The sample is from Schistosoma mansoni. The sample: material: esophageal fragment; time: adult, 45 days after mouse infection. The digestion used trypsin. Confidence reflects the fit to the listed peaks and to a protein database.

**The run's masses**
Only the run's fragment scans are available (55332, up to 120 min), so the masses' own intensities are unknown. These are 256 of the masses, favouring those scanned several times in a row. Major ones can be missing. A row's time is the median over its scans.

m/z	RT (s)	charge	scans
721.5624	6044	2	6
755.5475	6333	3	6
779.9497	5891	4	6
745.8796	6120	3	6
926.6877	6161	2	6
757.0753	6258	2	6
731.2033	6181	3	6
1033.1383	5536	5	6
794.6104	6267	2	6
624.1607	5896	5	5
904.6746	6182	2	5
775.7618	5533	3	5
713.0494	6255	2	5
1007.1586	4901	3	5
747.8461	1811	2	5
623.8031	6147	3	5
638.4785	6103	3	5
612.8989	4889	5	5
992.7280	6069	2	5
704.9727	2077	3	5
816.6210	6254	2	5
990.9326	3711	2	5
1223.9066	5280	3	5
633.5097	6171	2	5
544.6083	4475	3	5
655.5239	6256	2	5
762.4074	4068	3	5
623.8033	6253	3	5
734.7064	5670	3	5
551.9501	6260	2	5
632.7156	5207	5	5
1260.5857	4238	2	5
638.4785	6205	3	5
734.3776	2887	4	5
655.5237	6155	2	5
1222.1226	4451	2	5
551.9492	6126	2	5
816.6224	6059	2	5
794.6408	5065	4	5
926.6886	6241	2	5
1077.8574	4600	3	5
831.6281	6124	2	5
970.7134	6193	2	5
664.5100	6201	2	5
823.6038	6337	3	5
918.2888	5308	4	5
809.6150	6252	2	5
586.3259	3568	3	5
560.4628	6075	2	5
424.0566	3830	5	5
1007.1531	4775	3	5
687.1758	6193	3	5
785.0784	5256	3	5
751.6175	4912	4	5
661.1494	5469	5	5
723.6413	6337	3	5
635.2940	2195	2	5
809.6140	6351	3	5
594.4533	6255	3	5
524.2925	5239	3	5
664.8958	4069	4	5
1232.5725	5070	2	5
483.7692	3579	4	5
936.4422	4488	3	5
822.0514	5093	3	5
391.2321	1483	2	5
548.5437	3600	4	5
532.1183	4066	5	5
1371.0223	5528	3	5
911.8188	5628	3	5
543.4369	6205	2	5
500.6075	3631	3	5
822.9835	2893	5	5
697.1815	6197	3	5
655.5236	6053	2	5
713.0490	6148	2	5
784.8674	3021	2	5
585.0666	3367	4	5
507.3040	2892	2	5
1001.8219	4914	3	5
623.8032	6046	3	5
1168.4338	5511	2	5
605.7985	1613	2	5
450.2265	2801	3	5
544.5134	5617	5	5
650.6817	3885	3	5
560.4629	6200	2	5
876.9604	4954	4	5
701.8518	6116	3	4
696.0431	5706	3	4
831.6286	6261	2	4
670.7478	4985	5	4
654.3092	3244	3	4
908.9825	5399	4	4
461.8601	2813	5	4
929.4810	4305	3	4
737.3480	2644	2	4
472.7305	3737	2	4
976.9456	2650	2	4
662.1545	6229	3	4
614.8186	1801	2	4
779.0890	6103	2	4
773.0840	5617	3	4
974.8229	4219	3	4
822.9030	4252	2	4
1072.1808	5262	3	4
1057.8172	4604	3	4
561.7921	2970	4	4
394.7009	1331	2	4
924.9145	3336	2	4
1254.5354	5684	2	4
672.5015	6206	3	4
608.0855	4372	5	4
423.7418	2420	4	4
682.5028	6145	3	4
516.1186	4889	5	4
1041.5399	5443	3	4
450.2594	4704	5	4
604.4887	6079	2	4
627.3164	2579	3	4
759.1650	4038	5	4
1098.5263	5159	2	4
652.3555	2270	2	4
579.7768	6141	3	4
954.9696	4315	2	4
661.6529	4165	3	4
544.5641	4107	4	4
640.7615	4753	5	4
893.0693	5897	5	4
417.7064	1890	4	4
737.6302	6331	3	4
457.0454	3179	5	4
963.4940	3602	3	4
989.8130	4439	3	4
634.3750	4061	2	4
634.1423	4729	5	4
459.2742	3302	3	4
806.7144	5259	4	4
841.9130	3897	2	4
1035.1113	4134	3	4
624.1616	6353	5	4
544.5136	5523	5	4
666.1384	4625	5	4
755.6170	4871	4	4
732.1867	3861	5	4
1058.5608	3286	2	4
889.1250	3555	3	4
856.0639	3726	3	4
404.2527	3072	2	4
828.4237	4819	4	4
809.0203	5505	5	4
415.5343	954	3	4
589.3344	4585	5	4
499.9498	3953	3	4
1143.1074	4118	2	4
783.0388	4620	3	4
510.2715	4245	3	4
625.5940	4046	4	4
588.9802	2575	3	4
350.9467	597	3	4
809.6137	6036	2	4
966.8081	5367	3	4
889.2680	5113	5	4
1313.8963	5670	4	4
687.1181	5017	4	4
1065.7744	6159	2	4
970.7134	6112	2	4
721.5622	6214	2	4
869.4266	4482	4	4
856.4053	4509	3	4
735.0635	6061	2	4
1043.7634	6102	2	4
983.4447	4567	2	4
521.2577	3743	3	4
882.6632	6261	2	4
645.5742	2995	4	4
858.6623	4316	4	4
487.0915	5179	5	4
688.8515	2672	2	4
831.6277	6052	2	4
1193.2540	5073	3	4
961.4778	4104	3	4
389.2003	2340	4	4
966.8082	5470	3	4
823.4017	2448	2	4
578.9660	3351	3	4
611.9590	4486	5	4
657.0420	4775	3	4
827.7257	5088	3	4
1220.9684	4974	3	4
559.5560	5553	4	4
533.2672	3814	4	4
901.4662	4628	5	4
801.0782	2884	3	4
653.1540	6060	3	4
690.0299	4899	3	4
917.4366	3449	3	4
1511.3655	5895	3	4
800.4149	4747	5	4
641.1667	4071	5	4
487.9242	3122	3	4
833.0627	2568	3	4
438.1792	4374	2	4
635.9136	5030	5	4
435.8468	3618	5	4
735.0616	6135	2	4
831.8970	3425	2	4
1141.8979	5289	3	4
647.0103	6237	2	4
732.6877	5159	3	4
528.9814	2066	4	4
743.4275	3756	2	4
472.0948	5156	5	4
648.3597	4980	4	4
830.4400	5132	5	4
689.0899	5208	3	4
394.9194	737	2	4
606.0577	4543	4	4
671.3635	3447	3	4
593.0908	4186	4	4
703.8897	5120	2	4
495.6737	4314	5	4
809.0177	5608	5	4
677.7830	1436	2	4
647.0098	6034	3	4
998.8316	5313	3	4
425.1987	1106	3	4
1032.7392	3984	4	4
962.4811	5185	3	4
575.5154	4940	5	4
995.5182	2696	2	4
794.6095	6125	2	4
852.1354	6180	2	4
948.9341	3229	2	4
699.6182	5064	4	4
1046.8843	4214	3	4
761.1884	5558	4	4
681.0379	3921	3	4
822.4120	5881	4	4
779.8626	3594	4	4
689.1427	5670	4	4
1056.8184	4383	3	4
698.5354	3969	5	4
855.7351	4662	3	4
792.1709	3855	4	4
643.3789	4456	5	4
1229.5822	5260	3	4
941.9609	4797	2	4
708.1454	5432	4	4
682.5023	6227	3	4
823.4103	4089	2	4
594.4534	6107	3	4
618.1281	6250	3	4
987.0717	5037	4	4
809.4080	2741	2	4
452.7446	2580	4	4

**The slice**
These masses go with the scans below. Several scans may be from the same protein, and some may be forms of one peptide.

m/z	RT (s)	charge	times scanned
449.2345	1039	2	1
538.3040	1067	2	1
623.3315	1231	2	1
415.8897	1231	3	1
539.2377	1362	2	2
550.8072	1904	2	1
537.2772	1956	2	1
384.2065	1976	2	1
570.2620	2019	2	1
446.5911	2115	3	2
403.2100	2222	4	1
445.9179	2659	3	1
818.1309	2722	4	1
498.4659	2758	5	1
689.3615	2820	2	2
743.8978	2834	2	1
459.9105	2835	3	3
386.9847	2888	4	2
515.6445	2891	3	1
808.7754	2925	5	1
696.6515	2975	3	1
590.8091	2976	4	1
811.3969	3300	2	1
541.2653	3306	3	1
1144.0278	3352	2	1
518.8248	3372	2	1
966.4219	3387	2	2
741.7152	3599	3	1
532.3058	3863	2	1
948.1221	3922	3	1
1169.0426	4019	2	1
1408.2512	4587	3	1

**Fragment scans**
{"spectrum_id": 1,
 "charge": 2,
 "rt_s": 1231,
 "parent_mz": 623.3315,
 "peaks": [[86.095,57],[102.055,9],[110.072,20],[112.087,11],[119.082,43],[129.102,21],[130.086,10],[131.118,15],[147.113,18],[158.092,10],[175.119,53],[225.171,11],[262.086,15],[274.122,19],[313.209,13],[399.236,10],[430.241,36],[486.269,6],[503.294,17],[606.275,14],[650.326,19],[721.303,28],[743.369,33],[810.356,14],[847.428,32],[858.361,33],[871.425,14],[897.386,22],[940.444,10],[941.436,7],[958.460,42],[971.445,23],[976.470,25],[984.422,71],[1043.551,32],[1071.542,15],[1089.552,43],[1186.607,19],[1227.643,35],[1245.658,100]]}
Matched peaks: {"175.119": "y1", "503.294": "y4", "847.428": "y7", "976.470": "y8", "1089.552": "y9", "399.236": "b3", "486.269": "b4", "743.369": "b6", "871.425": "b7", "958.460": "b8", "1071.542": "b9", "158.092": "y1-NH3", "940.444": "b8-H2O", "941.436": "b8-NH3", "1043.551": "a9", "1245.658": "parent", "86.095": "imm(L/I)", "102.055": "imm(E)", "112.087": "imm(R-NH3)"}
Peptide: RLESQEQSIR
How sure: confident
Likely co-fragmented peptide: IC[+57.0215]LHDGESGEK [z=2] - y1 147.113, b2 274.122, y6 606.275, y7 721.303, y8 858.361, y9 971.445

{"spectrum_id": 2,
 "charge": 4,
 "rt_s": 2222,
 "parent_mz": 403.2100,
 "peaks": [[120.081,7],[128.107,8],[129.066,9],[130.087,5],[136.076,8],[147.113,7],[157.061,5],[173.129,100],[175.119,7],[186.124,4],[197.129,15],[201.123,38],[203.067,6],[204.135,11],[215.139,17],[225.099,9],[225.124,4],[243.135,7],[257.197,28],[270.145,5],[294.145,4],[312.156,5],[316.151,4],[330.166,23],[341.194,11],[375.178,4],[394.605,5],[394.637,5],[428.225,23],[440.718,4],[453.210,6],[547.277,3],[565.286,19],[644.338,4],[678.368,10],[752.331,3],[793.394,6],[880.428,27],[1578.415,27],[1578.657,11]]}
Matched peaks: {"147.113": "y1", "204.135": "y2", "341.194": "y3", "428.225": "y4", "565.286": "y5", "678.368": "y6", "793.394": "y7", "880.428": "y8", "440.718": "y8^2", "294.145": "y8^3", "201.123": "b2", "330.166": "b3", "130.087": "y1-NH3", "186.124": "y2-H2O", "547.277": "y5-H2O", "312.156": "b3-H2O", "173.129": "a2", "203.067": "SD internal", "215.139": "IE-CO internal", "225.099": "HS internal", "225.124": "IE-H2O internal", "243.135": "IE internal", "316.151": "LSD internal", "453.210": "SDLH internal"}
Peptide: SIEISSLSDLHSHGK
How sure: confident

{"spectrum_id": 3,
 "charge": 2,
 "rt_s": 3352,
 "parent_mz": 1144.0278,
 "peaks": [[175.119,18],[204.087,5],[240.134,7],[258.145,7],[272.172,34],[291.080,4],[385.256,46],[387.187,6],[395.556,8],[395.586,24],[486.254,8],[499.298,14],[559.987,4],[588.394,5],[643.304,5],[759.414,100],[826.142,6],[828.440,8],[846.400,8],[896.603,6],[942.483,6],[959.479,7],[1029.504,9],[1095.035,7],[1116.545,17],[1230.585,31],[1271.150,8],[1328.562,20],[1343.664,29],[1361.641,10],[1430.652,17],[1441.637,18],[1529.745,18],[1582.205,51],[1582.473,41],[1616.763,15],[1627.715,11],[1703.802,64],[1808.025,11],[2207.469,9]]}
Matched peaks: {"175.119": "y1", "385.256": "y3", "499.298": "y4", "759.414": "y6", "1328.562": "y11", "1441.637": "y12", "1627.715": "y13", "258.145": "b2", "387.187": "b3", "486.254": "b4", "846.400": "b7", "959.479": "b8", "1361.641": "b12", "828.440": "y7-H3PO4", "942.483": "y8-H3PO4", "1029.504": "y9-H3PO4", "1116.545": "y10-H3PO4", "1343.664": "y12-H3PO4", "1529.745": "y13-H3PO4", "1703.802": "y15-H3PO4", "240.134": "b2-H2O", "1430.652": "b13-H3PO4", "1095.035": "parent-H3PO4^2"}
Peptide: KEEVSSWLNSSNS[+79.9663]PYNPIR
How sure: confident

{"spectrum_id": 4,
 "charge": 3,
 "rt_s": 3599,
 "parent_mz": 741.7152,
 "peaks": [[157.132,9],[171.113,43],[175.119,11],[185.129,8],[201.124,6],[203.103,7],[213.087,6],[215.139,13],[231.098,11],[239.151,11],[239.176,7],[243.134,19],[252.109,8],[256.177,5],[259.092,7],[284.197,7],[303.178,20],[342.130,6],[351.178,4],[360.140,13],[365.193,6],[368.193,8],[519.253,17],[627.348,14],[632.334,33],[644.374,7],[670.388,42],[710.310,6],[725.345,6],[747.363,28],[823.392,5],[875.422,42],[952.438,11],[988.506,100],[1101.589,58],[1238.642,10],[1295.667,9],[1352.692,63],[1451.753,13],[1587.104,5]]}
Matched peaks: {"175.119": "y1", "303.178": "y2", "519.253": "y4", "632.334": "y5", "747.363": "y6", "875.422": "y7", "988.506": "y8", "1101.589": "y9", "1238.642": "y10", "1295.667": "y11", "1352.692": "y12", "1451.753": "y13", "171.113": "b2", "284.197": "b3", "157.132": "AL-CO internal", "185.129": "AL internal", "201.124": "LS internal", "203.103": "ET-CO internal", "213.087": "ET-H2O internal", "215.139": "LE-CO internal", "231.098": "ET internal", "243.134": "LE internal", "252.109": "GGH internal", "259.092": "EE internal", "342.130": "ETE-H2O internal", "351.178": "VGGH internal", "360.140": "ETE internal", "365.193": "GGHI internal"}
Peptide: VALETEEVGGHILQDLSEQR
How sure: confident

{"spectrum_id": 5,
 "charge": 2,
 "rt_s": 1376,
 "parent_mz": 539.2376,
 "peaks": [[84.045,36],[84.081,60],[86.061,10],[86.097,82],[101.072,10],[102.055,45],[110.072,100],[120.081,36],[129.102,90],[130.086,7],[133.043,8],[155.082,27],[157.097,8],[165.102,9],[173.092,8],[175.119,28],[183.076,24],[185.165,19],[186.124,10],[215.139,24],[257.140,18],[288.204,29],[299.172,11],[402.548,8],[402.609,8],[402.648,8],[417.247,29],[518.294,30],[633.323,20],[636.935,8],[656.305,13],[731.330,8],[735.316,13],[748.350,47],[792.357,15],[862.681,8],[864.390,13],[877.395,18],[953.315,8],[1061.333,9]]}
Matched peaks: {"175.119": "y1", "288.204": "y2", "417.247": "y3", "518.294": "y4", "633.323": "y5", "748.350": "y6", "877.395": "y7", "731.330": "y6-NH3", "183.076": "b2-H2O", "102.055": "a1", "173.092": "a2", "84.045": "imm(E-H2O)", "86.097": "imm(L/I)"}
Peptide: EAEDDTELR
How sure: confident

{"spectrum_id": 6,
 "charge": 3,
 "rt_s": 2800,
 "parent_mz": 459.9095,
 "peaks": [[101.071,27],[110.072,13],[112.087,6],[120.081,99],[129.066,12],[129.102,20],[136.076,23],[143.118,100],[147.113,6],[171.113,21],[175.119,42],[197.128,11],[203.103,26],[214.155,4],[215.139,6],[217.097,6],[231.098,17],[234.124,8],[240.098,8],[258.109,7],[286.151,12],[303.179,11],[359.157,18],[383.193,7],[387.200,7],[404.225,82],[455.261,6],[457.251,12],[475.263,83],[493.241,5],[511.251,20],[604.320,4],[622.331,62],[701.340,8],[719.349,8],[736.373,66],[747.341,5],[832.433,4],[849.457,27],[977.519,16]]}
Matched peaks: {"175.119": "y1", "303.179": "y2", "404.225": "y3", "475.263": "y4", "622.331": "y5", "736.373": "y6", "849.457": "y7", "977.519": "y8", "171.113": "b2", "286.151": "y2-NH3", "387.200": "y3-NH3", "457.251": "y4-H2O", "604.320": "y5-H2O", "719.349": "y6-NH3", "832.433": "y7-NH3", "383.193": "b4-H2O", "511.251": "b5-H2O", "143.118": "a2", "197.128": "LT-H2O internal", "203.103": "TE-CO internal", "215.139": "LT internal", "231.098": "TE internal", "240.098": "EQ-H2O internal", "258.109": "EQ internal", "359.157": "TEQ internal", "101.071": "imm(Q)", "112.087": "imm(R-NH3)", "120.081": "imm(F)"}
Peptide: GLTEQINFATQR
How sure: confident

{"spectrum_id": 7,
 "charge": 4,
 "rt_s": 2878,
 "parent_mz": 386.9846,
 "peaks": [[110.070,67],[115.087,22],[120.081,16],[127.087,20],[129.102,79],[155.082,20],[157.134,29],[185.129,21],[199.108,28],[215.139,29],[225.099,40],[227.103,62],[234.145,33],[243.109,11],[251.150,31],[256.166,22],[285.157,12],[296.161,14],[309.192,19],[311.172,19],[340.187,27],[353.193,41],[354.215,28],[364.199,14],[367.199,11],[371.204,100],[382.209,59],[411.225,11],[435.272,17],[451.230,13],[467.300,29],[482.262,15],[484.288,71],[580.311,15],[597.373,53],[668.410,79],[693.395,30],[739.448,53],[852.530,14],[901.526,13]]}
Matched peaks: {"234.145": "y2", "371.204": "y3", "484.288": "y4", "597.373": "y5", "668.410": "y6", "739.448": "y7", "852.530": "y8", "467.300": "b5", "693.395": "b7", "129.102": "y1-H2O", "353.193": "y3-H2O", "127.087": "GP-CO internal", "155.082": "GP internal", "157.134": "LA-CO internal", "185.129": "LA internal", "199.108": "PE-CO internal", "225.099": "HS internal", "227.103": "PE internal", "251.150": "IH internal", "256.166": "LAA internal", "340.187": "PEL internal", "354.215": "KGPA internal", "411.225": "APEL internal", "435.272": "ALIH internal", "482.262": "PELAA internal", "110.070": "imm(H)"}
Peptide: LKGPAPELAALIHSK
How sure: confident

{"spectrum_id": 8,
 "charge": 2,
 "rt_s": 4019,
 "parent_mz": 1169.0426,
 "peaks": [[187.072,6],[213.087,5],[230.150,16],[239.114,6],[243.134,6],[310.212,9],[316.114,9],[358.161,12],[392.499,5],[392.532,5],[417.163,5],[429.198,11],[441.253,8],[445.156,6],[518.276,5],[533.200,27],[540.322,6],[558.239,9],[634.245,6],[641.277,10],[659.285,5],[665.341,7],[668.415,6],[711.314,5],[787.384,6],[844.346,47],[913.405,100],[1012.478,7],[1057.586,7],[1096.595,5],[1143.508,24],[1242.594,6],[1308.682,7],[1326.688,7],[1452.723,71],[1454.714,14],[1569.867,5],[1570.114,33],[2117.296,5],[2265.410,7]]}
Matched peaks: no ion series assigned
Peptide: unidentified

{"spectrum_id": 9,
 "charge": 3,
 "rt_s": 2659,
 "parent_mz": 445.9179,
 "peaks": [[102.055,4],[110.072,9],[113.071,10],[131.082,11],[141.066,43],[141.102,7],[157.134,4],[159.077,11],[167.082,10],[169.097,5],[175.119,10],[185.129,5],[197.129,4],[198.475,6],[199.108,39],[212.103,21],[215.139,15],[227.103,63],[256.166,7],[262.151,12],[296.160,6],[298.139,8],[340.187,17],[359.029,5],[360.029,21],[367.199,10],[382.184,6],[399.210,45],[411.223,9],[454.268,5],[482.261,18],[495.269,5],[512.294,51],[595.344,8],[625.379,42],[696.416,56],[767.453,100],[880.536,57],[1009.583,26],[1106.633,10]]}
Matched peaks: {"175.119": "y1", "262.151": "y2", "399.210": "y3", "512.294": "y4", "625.379": "y5", "696.416": "y6", "767.453": "y7", "880.536": "y8", "1009.583": "y9", "1106.633": "y10", "159.077": "b2", "382.184": "y3-NH3", "495.269": "y4-NH3", "141.066": "b2-H2O", "212.103": "b3-H2O", "131.082": "a2", "141.102": "AP-CO internal", "157.134": "IA-CO internal", "169.097": "AP internal", "185.129": "IA internal", "199.108": "PE-CO internal", "227.103": "PE internal", "256.166": "IAA internal", "298.139": "APE internal", "340.187": "PEI internal", "411.223": "APEI internal", "482.261": "PEIAA internal", "595.344": "PEIAAI internal", "102.055": "imm(E)", "110.072": "imm(H)"}
Peptide: GTAPEIAAIIHSR
How sure: confident

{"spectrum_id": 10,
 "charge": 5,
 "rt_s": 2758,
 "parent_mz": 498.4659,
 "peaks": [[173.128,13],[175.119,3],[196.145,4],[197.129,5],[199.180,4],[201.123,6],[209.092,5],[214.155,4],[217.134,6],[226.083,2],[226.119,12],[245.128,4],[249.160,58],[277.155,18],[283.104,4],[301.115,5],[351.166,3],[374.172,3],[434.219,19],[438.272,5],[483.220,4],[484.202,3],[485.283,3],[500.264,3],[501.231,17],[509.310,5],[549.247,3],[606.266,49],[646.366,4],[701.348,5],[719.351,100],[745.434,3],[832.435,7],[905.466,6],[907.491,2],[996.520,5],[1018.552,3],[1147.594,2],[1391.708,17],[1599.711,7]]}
Matched peaks: {"438.272": "y3", "509.310": "y4", "646.366": "y5", "745.434": "y6", "905.466": "y7", "1018.552": "y8", "1147.594": "y9", "1391.708": "y11", "201.123": "b2", "501.231": "b5", "483.220": "b5-H2O", "484.202": "b5-NH3", "173.128": "a2", "283.104": "ENG-H2O internal", "301.115": "ENG internal", "374.172": "PFE internal", "500.264": "HAYK internal"}
Peptide: TVENGIQINKPFELC[+57.0215]VHAYKK
How sure: confident

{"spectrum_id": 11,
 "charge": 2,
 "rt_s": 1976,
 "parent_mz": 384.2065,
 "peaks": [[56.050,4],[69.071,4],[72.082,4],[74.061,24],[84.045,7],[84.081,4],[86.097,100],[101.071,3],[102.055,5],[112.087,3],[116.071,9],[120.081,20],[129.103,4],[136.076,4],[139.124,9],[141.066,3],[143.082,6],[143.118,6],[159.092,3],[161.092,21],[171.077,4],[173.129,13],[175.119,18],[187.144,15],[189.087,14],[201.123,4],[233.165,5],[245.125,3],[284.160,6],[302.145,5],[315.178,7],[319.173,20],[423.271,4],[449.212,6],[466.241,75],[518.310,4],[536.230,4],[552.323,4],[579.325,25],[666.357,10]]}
Matched peaks: {"175.119": "y1", "319.173": "y3", "466.241": "y4", "579.325": "y5", "666.357": "y6", "189.087": "b2", "245.125": "y2-NH3", "302.145": "y3-NH3", "449.212": "y4-NH3", "171.077": "b2-H2O", "284.160": "b3-H2O", "74.061": "a1", "161.092": "a2", "173.129": "SI-CO internal", "201.123": "SI internal", "86.097": "imm(L/I)", "112.087": "imm(R-NH3)", "120.081": "imm(F)"}
Peptide: TSIFGSR
How sure: confident

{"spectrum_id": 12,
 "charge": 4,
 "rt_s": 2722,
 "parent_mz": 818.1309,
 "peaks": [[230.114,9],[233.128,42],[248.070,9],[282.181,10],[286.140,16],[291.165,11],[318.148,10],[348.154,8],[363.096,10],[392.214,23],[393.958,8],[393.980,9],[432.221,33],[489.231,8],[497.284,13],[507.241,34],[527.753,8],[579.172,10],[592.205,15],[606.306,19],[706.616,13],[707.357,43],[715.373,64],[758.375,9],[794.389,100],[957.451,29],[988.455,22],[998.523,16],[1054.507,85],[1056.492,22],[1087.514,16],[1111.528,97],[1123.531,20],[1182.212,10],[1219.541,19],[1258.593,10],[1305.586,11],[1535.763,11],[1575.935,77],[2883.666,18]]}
Matched peaks: {"291.165": "y3", "392.214": "y4", "507.241": "y5", "606.306": "y6", "707.357": "y7", "957.451": "y9", "1054.507": "y10", "527.753": "y10^2", "1111.528": "y11", "1258.593": "y12", "794.389": "b7", "1123.531": "b10", "489.231": "y5-H2O", "230.114": "TQ internal", "248.070": "SC[+57.0215] internal", "348.154": "PYS internal", "363.096": "SC[+57.0215]D internal"}
Peptide: TKSPNHEDITLTQSC[+57.0215]DPSFGPYSTVDTSGK
How sure: probable

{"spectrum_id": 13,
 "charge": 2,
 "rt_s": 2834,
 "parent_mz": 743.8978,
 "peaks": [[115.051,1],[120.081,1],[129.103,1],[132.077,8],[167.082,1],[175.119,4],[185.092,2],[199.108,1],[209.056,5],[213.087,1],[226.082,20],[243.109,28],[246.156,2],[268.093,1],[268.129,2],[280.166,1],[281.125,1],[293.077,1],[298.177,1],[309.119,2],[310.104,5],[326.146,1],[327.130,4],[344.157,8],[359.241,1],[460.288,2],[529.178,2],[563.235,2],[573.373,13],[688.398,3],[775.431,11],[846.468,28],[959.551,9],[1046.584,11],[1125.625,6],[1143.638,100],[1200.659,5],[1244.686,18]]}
Matched peaks: {"175.119": "y1", "246.156": "y2", "359.241": "y3", "460.288": "y4", "573.373": "y5", "688.398": "y6", "775.431": "y7", "846.468": "y8", "959.551": "y9", "1046.584": "y10", "1143.638": "y11", "1244.686": "y12", "243.109": "b2", "344.157": "b3", "1125.625": "y11-H2O", "226.082": "b2-NH3", "326.146": "b3-H2O", "327.130": "b3-NH3", "167.082": "PS-H2O internal", "185.092": "PS internal", "199.108": "TP internal", "280.166": "PSI-H2O internal", "298.177": "PSI internal"}
Peptide: NQTPSIASDITIAR
How sure: confident

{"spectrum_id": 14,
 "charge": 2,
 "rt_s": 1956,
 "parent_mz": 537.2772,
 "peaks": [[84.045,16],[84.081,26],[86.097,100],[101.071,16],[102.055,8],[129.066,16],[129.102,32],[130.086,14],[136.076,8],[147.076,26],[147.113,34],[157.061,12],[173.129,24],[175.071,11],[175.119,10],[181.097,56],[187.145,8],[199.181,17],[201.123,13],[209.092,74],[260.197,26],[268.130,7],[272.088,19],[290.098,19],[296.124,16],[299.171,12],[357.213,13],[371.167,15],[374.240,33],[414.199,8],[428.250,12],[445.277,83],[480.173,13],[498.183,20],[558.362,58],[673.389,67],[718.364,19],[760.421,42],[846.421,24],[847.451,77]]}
Matched peaks: {"147.113": "y1", "260.197": "y2", "374.240": "y3", "445.277": "y4", "558.362": "y5", "673.389": "y6", "760.421": "y7", "847.451": "y8", "129.102": "y1-H2O", "130.086": "y1-NH3", "357.213": "y3-NH3", "428.250": "y4-NH3", "209.092": "b2-H2O", "296.124": "b3-H2O", "498.183": "b5-H2O", "102.055": "a1", "147.076": "SS-CO internal", "157.061": "SS-H2O internal", "175.071": "SS internal", "272.088": "SSD-H2O internal", "290.098": "SSD internal", "299.171": "IAN internal", "414.199": "DIAN internal", "84.045": "imm(E-H2O)", "84.081": "imm(K-NH3)", "86.097": "imm(L/I)"}
Peptide: EPSSDIANLK
How sure: confident

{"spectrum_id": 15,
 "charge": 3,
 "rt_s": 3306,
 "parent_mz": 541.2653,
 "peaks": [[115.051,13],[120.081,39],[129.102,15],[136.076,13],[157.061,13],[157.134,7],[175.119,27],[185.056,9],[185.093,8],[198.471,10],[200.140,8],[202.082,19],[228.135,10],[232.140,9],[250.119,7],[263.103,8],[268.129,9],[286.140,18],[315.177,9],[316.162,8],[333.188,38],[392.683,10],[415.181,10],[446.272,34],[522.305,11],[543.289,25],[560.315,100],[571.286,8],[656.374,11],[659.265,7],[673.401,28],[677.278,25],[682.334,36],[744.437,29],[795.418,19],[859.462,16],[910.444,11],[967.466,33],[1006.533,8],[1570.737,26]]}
Matched peaks: {"175.119": "y1", "232.140": "y2", "333.188": "y3", "446.272": "y4", "560.315": "y5", "673.401": "y6", "744.437": "y7", "859.462": "y8", "1006.533": "y9", "202.082": "b2", "315.177": "y3-H2O", "316.162": "y3-NH3", "543.289": "y5-NH3", "656.374": "y6-NH3", "185.056": "b2-NH3", "185.093": "PS internal", "200.140": "LN-CO internal", "228.135": "LN internal", "263.103": "FD internal", "415.181": "PSTE internal", "677.278": "PSTEFD internal", "120.081": "imm(F)"}
Peptide: SNPSTEFDALNLTGR
How sure: confident
Likely co-fragmented peptide: LGDIC[+57.0215]FSLR [z=2] - b3 286.140, y4 522.305, y5 682.334, y6 795.418, y7 910.444, y8 967.466

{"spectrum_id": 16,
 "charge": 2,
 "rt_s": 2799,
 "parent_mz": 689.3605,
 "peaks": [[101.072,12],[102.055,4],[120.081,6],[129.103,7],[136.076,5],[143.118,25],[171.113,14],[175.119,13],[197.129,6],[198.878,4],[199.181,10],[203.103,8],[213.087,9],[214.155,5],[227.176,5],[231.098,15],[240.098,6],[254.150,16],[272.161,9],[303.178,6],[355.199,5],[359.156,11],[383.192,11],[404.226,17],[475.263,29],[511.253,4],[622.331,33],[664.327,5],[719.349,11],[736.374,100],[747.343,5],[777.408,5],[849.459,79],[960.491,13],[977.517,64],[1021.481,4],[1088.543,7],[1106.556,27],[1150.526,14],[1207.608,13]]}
The same neutral mass as scan 6, in a different charge state and at about the same time. The peaks in common include scan 6's y1, y2, y3, y4, y5, y6, y7 and y8.
Matched peaks: {"175.119": "y1", "303.178": "y2", "404.226": "y3", "475.263": "y4", "622.331": "y5", "736.374": "y6", "849.459": "y7", "977.517": "y8", "1106.556": "y9", "1207.608": "y10", "171.113": "b2", "272.161": "b3", "719.349": "y6-NH3", "960.491": "y8-NH3", "1088.543": "y9-H2O", "254.150": "b3-H2O", "383.192": "b4-H2O", "511.253": "b5-H2O", "143.118": "a2", "203.103": "TE-CO internal", "213.087": "TE-H2O internal", "231.098": "TE internal", "359.156": "TEQ internal", "101.072": "imm(Q)", "102.055": "imm(E)", "120.081": "imm(F)"}
Peptide: GLTEQINFATQR
How sure: confident

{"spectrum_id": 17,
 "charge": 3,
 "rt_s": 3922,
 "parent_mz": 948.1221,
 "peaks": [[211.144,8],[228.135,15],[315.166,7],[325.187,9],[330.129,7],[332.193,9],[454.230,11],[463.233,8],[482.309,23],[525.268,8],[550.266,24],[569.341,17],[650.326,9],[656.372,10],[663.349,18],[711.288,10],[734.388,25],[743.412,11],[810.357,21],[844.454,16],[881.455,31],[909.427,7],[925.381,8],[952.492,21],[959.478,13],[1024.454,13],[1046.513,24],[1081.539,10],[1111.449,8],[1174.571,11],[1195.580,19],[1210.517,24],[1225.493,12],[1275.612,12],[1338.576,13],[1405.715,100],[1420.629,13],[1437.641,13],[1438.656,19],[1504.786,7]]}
Matched peaks: {"332.193": "y3", "463.233": "y4", "550.266": "y5", "663.349": "y6", "734.388": "y7", "881.455": "y8", "952.492": "y9", "1081.539": "y10", "1195.580": "y11", "1405.715": "y13", "1504.786": "y14", "228.135": "b2", "1225.493": "b11", "1338.576": "b12", "1437.641": "b13", "315.166": "y3-NH3", "1420.629": "b13-NH3", "211.144": "PL internal", "325.187": "PLN internal", "454.230": "PLNE internal", "525.268": "PLNEA internal", "1438.656": "b13+i"}
Peptide: LNGEDVC[+57.0215]GQDHLVPLNEAFALSMQGK
How sure: confident

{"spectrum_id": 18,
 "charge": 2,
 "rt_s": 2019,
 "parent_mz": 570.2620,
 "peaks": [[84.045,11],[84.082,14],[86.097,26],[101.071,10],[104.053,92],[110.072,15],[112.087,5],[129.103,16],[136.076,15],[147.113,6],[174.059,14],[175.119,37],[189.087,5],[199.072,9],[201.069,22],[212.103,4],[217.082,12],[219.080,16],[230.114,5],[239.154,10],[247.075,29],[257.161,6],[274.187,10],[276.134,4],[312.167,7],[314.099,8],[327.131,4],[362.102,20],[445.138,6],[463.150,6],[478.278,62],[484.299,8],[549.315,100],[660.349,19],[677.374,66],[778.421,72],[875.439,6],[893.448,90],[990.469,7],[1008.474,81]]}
Matched peaks: {"175.119": "y1", "274.187": "y2", "478.278": "y4", "549.315": "y5", "677.374": "y6", "778.421": "y7", "893.448": "y8", "1008.474": "y9", "247.075": "b2", "362.102": "b3", "463.150": "b4", "257.161": "y2-NH3", "660.349": "y6-NH3", "875.439": "y8-H2O", "990.469": "y9-H2O", "445.138": "b4-H2O", "219.080": "a2", "189.087": "DT-CO internal", "199.072": "DT-H2O internal", "212.103": "TQ-H2O internal", "217.082": "DT internal", "230.114": "TQ internal", "276.134": "AGF internal", "84.045": "imm(Q-NH3)", "101.071": "imm(Q)", "104.053": "imm(M)", "112.087": "imm(R-NH3)"}
Peptide: MDDTQAGFVR
How sure: confident

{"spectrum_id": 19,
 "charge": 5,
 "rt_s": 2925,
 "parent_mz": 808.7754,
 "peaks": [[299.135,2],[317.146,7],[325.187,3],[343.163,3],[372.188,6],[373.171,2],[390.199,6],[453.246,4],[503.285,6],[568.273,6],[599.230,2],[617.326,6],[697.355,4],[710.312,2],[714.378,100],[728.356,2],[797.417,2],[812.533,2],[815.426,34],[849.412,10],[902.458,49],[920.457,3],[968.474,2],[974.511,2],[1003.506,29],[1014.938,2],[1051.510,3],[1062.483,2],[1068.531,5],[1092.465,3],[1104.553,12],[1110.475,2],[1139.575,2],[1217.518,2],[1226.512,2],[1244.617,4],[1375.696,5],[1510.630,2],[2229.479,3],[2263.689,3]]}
Matched peaks: {"390.199": "y3", "503.285": "y4", "617.326": "y5", "714.378": "y6", "815.426": "y7", "902.458": "y8", "1003.506": "y9", "1104.553": "y10", "1375.696": "y13", "317.146": "b3", "372.188": "y3-H2O", "373.171": "y3-NH3", "697.355": "y6-NH3", "797.417": "y7-H2O", "1244.617": "y12-H2O", "299.135": "b3-H2O", "325.187": "PNL internal", "453.246": "PNLQ internal", "568.273": "PNLQD internal"}
Peptide: SQTDAGDLHHGSYSVLDDEDHIGSQLSATTSTPNLQDK
How sure: probable

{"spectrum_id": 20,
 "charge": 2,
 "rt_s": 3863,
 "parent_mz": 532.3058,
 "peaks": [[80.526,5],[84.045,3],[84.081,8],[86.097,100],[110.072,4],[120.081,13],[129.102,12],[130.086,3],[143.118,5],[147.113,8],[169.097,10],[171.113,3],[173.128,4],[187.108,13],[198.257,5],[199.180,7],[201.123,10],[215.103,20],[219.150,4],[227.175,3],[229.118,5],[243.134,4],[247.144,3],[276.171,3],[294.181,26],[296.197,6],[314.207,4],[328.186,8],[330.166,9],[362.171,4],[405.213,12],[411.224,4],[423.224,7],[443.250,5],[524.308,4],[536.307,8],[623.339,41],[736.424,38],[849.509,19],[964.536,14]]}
Matched peaks: {"147.113": "y1", "294.181": "y2", "423.224": "y3", "536.307": "y4", "623.339": "y5", "736.424": "y6", "849.509": "y7", "964.536": "y8", "215.103": "b2", "328.186": "b3", "129.102": "y1-H2O", "130.086": "y1-NH3", "276.171": "y2-H2O", "405.213": "y3-H2O", "187.108": "a2", "173.128": "LS-CO internal", "199.180": "IL-CO internal", "201.123": "LS internal", "227.175": "IL internal", "229.118": "DI internal", "243.134": "LE internal", "296.197": "ILS-H2O internal", "314.207": "ILS internal", "330.166": "SLE internal", "443.250": "LSLE internal", "84.045": "imm(E-H2O)", "84.081": "imm(K-NH3)", "86.097": "imm(L/I)", "120.081": "imm(F)"}
Peptide: VDILSLEFK
How sure: confident

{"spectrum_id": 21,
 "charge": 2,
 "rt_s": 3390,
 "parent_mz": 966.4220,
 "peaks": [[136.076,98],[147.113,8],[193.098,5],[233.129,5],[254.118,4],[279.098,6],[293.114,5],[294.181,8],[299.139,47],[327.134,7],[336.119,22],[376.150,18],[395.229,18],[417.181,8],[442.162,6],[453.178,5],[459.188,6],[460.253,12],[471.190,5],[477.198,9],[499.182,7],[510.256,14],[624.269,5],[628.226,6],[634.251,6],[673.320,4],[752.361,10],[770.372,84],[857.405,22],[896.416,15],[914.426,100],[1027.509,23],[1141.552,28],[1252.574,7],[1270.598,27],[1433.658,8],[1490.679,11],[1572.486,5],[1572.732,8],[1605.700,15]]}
Matched peaks: {"147.113": "y1", "294.181": "y2", "395.229": "y3", "510.256": "y4", "673.320": "y5", "770.372": "y6", "857.405": "y7", "914.426": "y8", "1027.509": "y9", "1141.552": "y10", "1270.598": "y11", "1433.658": "y12", "1490.679": "y13", "1605.700": "y14", "327.134": "b2", "442.162": "b3", "499.182": "b4", "752.361": "y6-H2O", "896.416": "y8-H2O", "1252.574": "y11-H2O", "299.139": "a2", "471.190": "a4", "279.098": "YD internal", "293.114": "YE internal", "336.119": "YDG internal", "376.150": "PYD internal", "477.198": "PYDT internal", "624.269": "PYDTF internal", "136.076": "imm(Y)"}
Peptide: YYDGYENIGSPYDTFK
How sure: confident

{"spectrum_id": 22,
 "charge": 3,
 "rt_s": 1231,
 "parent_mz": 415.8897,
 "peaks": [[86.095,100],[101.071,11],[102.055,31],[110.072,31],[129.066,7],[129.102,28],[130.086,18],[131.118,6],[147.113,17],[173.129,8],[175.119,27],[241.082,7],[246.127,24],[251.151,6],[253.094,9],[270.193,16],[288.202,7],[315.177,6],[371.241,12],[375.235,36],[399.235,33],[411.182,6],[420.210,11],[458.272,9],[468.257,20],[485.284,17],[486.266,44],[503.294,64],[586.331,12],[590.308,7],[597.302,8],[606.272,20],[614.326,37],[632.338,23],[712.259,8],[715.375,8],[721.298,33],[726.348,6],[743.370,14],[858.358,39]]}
Same neutral mass as scan 1, in a different charge state and at about the same time. Recurring here: that scan's b3, b4, b6, y1 and y4.
Matched peaks: {"175.119": "y1", "288.202": "y2", "375.235": "y3", "503.294": "y4", "632.338": "y5", "270.193": "b2", "399.235": "b3", "486.266": "b4", "614.326": "b5", "743.370": "b6", "485.284": "y4-H2O", "468.257": "b4-H2O", "597.302": "b5-NH3", "726.348": "b6-NH3", "371.241": "a3", "458.272": "a4", "586.331": "a5", "715.375": "a6", "86.095": "imm(L/I)", "101.071": "imm(Q)", "102.055": "imm(E)"}
Peptide: RLESQEQSIR
How sure: confident
Likely co-fragmented peptide: IC[+57.0215]LHDGESGEK [z=3] - y1 147.113, y4 420.210, y6 606.272, y7 721.298, y8 858.358

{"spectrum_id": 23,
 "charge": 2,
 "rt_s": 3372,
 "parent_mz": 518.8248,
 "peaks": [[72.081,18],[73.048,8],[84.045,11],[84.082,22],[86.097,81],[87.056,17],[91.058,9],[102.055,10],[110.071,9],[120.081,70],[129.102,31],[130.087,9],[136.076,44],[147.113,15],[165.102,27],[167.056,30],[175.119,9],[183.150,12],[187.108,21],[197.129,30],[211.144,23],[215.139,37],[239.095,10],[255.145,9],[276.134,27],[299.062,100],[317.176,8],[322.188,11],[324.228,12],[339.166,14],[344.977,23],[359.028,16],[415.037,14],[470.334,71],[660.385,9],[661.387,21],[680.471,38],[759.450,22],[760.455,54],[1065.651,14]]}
Matched peaks: {"147.113": "y1", "470.334": "y4", "680.471": "y6", "129.102": "y1-H2O", "130.087": "y1-NH3", "339.166": "b3-H2O", "759.450": "b7-H2O", "102.055": "a1", "215.139": "a2", "324.228": "LPL internal", "84.045": "imm(E-H2O)", "84.082": "imm(K-NH3)", "86.097": "imm(L/I)", "87.056": "imm(N)"}
Peptide: ELNPLPLIK
How sure: probable

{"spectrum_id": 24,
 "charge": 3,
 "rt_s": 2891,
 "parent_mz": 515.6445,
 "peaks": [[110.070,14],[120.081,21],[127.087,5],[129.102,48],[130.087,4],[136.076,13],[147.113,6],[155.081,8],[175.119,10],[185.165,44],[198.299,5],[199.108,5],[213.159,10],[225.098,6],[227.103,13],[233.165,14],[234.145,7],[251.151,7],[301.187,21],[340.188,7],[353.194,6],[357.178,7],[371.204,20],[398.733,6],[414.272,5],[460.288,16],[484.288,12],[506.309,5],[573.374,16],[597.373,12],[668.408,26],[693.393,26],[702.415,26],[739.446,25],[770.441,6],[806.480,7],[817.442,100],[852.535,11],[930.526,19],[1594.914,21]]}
The same neutral mass as scan 7, at another charge and at about the same time. Recurring here: scan 7's b7, y2, y3, y4, y5, y6, y7 and y8.
Matched peaks: {"147.113": "y1", "234.145": "y2", "371.204": "y3", "484.288": "y4", "597.373": "y5", "668.408": "y6", "739.446": "y7", "852.535": "y8", "693.393": "b7", "806.480": "b8", "129.102": "y1-H2O", "130.087": "y1-NH3", "353.194": "y3-H2O", "340.188": "PEL internal", "110.070": "imm(H)"}
Peptide: LKGPAPELAALIHSK
How sure: confident

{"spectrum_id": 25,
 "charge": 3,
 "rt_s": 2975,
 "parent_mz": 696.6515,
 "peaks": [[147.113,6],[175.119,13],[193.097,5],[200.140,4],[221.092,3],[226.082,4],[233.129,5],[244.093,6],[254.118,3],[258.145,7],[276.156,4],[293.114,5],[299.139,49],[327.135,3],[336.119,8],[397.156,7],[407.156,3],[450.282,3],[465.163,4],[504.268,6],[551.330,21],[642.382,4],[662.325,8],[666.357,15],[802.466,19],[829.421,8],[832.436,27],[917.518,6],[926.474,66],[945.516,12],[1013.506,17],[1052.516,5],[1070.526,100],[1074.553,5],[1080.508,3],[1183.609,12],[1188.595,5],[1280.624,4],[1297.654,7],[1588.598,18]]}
Compared with scan 21, the neutral mass is about 156.10 Da heavier. Shared peaks include that scan's b2. Shifted by that mass: that scan's y2 to 450.282 (y3 here), y3 to 551.330 (y4 here), y4 to 666.357 (y5 here), y5 to 829.421 (y6 here), y6 to 926.474 (y7 here).
Matched peaks: {"175.119": "y1", "450.282": "y3", "551.330": "y4", "666.357": "y5", "829.421": "y6", "926.474": "y7", "1013.506": "y8", "1070.526": "y9", "1183.609": "y10", "1297.654": "y11", "327.135": "b2", "1052.516": "y9-H2O", "1280.624": "y11-NH3", "299.139": "a2", "193.097": "GY-CO internal", "221.092": "GY internal", "226.082": "EN-H2O internal", "244.093": "EN internal", "258.145": "IGS internal", "293.114": "YE internal", "336.119": "YDG internal", "407.156": "YEN internal", "465.163": "DGYE internal"}
Peptide: YYDGYENIGSPYDTFKR
How sure: confident

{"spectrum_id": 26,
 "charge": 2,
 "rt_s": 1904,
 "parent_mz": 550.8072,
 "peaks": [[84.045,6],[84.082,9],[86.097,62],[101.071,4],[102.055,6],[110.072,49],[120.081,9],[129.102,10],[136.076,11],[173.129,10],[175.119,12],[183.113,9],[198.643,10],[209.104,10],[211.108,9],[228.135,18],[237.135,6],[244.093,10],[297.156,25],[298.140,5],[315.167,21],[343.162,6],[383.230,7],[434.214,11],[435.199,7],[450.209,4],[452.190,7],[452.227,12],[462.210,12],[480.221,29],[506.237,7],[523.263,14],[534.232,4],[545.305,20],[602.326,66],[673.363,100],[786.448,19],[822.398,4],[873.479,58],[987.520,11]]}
Matched peaks: {"175.119": "y1", "545.305": "y5", "602.326": "y6", "673.363": "y7", "786.448": "y8", "873.479": "y9", "987.520": "y10", "228.135": "b2", "315.167": "b3", "211.108": "b2-NH3", "297.156": "b3-H2O", "298.140": "b3-NH3", "86.097": "imm(L/I)"}
Peptide: LNSLAGPSVSR
How sure: confident

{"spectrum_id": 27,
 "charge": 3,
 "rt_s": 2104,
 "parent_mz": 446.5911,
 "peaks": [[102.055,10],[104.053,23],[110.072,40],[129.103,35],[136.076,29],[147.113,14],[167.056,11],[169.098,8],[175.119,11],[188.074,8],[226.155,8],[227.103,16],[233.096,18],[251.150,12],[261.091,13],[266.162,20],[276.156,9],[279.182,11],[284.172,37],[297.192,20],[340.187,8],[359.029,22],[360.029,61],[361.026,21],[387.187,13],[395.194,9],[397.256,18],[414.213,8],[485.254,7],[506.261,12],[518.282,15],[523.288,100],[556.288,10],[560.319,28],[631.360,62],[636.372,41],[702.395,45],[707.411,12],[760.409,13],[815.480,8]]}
Matched peaks: {"147.113": "y1", "284.172": "y2", "397.256": "y3", "560.319": "y4", "631.360": "y5", "702.395": "y6", "815.480": "y7", "226.155": "b2", "297.192": "b3", "523.288": "b5", "636.372": "b6", "707.411": "b7", "129.103": "y1-H2O", "266.162": "y2-H2O", "279.182": "b3-H2O", "506.261": "b5-NH3", "169.098": "PA internal", "227.103": "PE internal", "251.150": "LH internal", "340.187": "PEI internal", "395.194": "PAPE internal", "414.213": "YLH internal", "485.254": "AYLH internal", "102.055": "imm(E)", "110.072": "imm(H)", "136.076": "imm(Y)"}
Peptide: KPAPEIAAYLHK
How sure: confident

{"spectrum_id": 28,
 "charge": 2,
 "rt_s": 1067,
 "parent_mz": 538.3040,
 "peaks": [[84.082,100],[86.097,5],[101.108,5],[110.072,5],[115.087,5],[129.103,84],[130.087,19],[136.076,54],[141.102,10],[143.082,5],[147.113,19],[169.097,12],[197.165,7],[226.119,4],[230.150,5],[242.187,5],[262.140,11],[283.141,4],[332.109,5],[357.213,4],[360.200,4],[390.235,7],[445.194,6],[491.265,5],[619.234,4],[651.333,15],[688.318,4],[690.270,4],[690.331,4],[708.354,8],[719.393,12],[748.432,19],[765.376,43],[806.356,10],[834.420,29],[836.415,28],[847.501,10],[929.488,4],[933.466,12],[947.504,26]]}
Matched peaks: {"147.113": "y1", "262.140": "y2", "390.235": "y3", "719.393": "y6", "360.200": "y6^2", "834.420": "y7", "947.504": "y8", "242.187": "b2", "357.213": "b3", "929.488": "b8", "129.103": "y1-H2O", "130.087": "y1-NH3", "101.108": "a1", "332.109": "DSE internal", "445.194": "LDSE internal", "84.082": "imm(K-NH3)", "86.097": "imm(L/I)"}
Peptide: KLDSEIKDK
How sure: confident

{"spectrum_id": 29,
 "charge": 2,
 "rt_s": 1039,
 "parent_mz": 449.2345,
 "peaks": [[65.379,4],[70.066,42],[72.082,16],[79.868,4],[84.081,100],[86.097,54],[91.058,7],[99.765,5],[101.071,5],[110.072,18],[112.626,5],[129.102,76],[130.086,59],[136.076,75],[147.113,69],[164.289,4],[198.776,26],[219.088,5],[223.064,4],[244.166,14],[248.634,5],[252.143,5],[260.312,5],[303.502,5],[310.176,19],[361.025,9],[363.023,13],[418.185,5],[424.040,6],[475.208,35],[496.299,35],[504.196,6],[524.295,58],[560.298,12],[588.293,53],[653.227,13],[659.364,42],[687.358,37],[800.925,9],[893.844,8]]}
Matched peaks: {"147.113": "y1", "310.176": "y2", "418.185": "b3", "475.208": "b4", "588.293": "b5", "129.102": "y1-H2O", "130.086": "y1-NH3", "524.295": "b5-CH4SO", "687.358": "b6-CH4SO", "560.298": "a5", "84.081": "imm(K-NH3)", "86.097": "imm(L/I)", "136.076": "imm(Y)"}
Peptide: RNM[+15.9949]GLYK
How sure: likely

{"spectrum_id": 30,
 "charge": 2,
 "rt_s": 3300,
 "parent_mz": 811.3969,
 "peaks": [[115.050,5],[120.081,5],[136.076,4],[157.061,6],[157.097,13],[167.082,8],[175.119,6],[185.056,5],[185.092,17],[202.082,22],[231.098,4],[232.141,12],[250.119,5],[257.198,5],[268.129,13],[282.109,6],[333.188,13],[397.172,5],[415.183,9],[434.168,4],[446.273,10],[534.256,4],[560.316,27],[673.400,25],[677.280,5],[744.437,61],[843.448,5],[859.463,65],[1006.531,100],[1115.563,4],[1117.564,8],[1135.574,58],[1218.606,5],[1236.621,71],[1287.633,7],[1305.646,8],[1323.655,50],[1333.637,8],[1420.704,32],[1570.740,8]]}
The same neutral mass as scan 15, in a different charge state and at about the same time. The peaks in common include that scan's y2, y3, y4, y5, y6, y7, y8 and y9.
Matched peaks: {"175.119": "y1", "232.141": "y2", "333.188": "y3", "446.273": "y4", "560.316": "y5", "673.400": "y6", "744.437": "y7", "859.463": "y8", "1006.531": "y9", "1135.574": "y10", "1236.621": "y11", "1323.655": "y12", "1420.704": "y13", "202.082": "b2", "1117.564": "y10-H2O", "1218.606": "y11-H2O", "1305.646": "y12-H2O", "185.056": "b2-NH3", "282.109": "b3-NH3", "157.097": "PS-CO internal", "167.082": "PS-H2O internal", "185.092": "PS internal", "231.098": "TE internal", "415.183": "PSTE internal", "677.280": "PSTEFD internal", "120.081": "imm(F)"}
Peptide: SNPSTEFDALNLTGR
How sure: confident

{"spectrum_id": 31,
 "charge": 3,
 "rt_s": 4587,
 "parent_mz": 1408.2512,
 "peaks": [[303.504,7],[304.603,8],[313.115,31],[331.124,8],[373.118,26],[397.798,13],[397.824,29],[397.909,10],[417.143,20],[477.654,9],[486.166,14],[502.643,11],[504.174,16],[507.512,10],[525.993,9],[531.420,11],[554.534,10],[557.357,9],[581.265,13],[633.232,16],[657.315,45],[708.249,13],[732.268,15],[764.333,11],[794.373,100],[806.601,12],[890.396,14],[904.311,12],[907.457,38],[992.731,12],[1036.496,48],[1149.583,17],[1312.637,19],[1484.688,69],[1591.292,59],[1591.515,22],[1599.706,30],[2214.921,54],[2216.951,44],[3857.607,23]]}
Matched peaks: {"657.315": "y6", "794.373": "y7", "907.457": "y8", "1036.496": "y9", "1149.583": "y10", "1312.637": "y11", "1484.688": "y13", "1599.706": "y14", "417.143": "b3", "504.174": "b4", "486.166": "b4-H2O", "633.232": "b5-H2O", "313.115": "NES-H2O internal", "331.124": "NES internal", "373.118": "PDC[+57.0215] internal", "732.268": "PDC[+57.0215]LMD internal"}
Peptide: [+42.0106]-MNESFDDQDTEFTYEIPDC[+57.0215]LMDGDYIEIHGVC[+57.0215]HGK
How sure: probable

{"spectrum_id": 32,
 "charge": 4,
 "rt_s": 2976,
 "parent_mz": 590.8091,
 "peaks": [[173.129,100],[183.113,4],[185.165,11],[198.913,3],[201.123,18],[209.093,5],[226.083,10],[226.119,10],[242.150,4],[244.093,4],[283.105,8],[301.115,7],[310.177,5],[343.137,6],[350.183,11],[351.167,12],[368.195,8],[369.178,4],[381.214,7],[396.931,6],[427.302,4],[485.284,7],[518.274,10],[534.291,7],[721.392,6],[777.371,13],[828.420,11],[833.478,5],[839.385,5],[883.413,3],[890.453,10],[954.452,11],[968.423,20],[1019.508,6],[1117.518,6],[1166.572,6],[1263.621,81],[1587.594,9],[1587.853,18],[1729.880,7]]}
Compared with scan 10, the neutral mass is about 128.09 Da lighter. The peaks in common include that scan's b2. Moved by the same mass: scan 10's y4 to 381.214 (y3 here), y5 to 518.274 (y4 here), y7 to 777.371 (y6 here), y8 to 890.453 (y7 here), y9 to 1019.508 (y8 here).
Matched peaks: {"310.177": "y2", "381.214": "y3", "518.274": "y4", "777.371": "y6", "890.453": "y7", "1019.508": "y8", "1166.572": "y9", "1263.621": "y10", "201.123": "b2", "1729.880": "y14-NH3", "183.113": "b2-H2O", "173.129": "a2", "226.083": "EN-H2O internal", "242.150": "IQ internal", "244.093": "EN internal", "283.105": "ENG-H2O internal", "301.115": "ENG internal"}
Peptide: TVENGIQINKPFELC[+57.0215]VHAYK
How sure: probable

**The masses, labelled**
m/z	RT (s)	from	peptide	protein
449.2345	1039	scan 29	RNM[+15.9949]GLYK (uncertain)	Galectin domain-containing protein (A0A3Q0KNB5), if the peptide is right
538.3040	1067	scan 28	KLDSEIKDK	Tropomyosin, putative (G4M1N6)
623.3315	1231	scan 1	RLESQEQSIR	Tropomyosin, putative (G4M1N6)
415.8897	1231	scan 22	RLESQEQSIR	Tropomyosin, putative (G4M1N6)
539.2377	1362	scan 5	EAEDDTELR	Serine/threonine protein phosphatase 2A regulatory subunit (G4LUX9)
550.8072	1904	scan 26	LNSLAGPSVSR	Serine/threonine protein phosphatase 2A regulatory subunit (G4LUX9)
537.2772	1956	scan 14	EPSSDIANLK	Galectin domain-containing protein (A0A3Q0KNB5)
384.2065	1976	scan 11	TSIFGSR	Galectin domain-containing protein (A0A3Q0KNB5)
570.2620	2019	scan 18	MDDTQAGFVR	Galectin domain-containing protein (A0A3Q0KNB5)
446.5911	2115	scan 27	KPAPEIAAYLHK	Galectin domain-containing protein (A0A3Q0KNB5)
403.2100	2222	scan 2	SIEISSLSDLHSHGK	Galectin domain-containing protein (A0A3Q0KNB5)
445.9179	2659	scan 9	GTAPEIAAIIHSR	Galectin domain-containing protein (A0A3Q0KNB5)
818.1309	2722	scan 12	TKSPNHEDITLTQSC[+57.0215]DPSFGPYSTVDTSGK	Galectin domain-containing protein (A0A3Q0KNB5)
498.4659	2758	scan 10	TVENGIQINKPFELC[+57.0215]VHAYKK	Galectin domain-containing protein (A0A3Q0KNB5)
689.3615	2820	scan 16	GLTEQINFATQR	Tropomyosin, putative (G4M1N6)
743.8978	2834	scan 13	NQTPSIASDITIAR	a variant or close relative of Galectin domain-containing protein (A0A3Q0KNB5)
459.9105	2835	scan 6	GLTEQINFATQR	Tropomyosin, putative (G4M1N6)
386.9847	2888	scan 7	LKGPAPELAALIHSK	Galectin domain-containing protein (A0A3Q0KNB5)
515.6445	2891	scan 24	LKGPAPELAALIHSK	Galectin domain-containing protein (A0A3Q0KNB5)
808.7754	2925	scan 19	SQTDAGDLHHGSYSVLDDEDHIGSQLSATTSTPNLQDK	Galectin domain-containing protein (A0A3Q0KNB5)
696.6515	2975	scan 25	YYDGYENIGSPYDTFKR	Galectin domain-containing protein (A0A3Q0KNB5)
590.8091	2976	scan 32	TVENGIQINKPFELC[+57.0215]VHAYK	Galectin domain-containing protein (A0A3Q0KNB5)
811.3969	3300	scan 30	SNPSTEFDALNLTGR	Galectin domain-containing protein (A0A3Q0KNB5)
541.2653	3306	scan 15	SNPSTEFDALNLTGR	Galectin domain-containing protein (A0A3Q0KNB5)
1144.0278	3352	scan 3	KEEVSSWLNSSNS[+79.9663]PYNPIR	Galectin domain-containing protein (A0A3Q0KNB5)
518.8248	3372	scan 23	ELNPLPLIK	Serine/threonine protein phosphatase 2A regulatory subunit (G4LUX9)
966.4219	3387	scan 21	YYDGYENIGSPYDTFK	Galectin domain-containing protein (A0A3Q0KNB5)
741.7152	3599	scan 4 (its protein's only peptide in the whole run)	VALETEEVGGHILQDLSEQR	Vesicle transport through interaction with t-SNAREs homolog 1A (A0A3Q0KH96) (rests on one peptide)
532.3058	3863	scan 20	VDILSLEFK	Galectin domain-containing protein (A0A3Q0KNB5)
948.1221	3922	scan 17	LNGEDVC[+57.0215]GQDHLVPLNEAFALSMQGK	Galectin domain-containing protein (A0A3Q0KNB5)
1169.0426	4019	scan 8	unlabelled	-
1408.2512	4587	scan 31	[+42.0106]-MNESFDDQDTEFTYEIPDC[+57.0215]LMDGDYIEIHGVC[+57.0215]HGK	Galectin domain-containing protein (A0A3Q0KNB5)

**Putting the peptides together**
- Scans 1, 6, 16, 22 and 28: 3 peptides of Tropomyosin, putative (G4M1N6). These scans cover residues 41-49, 94-103 and 188-199 of its 245 residues.
- Scans 2, 3, 7, 9, 10, 11, 12, 13, 14, 15, 17, 18, 19, 20, 21, 24, 25, 27, 30, 31 and 32: 19 peptides of Galectin domain-containing protein (A0A3Q0KNB5) or of its close relatives. Scan 29 may belong here too.
- Scans 5, 23 and 26: 3 peptides of Serine/threonine protein phosphatase 2A regulatory subunit (G4LUX9). These scans cover residues 57-67, 84-92 and 573-581 of its 627 residues.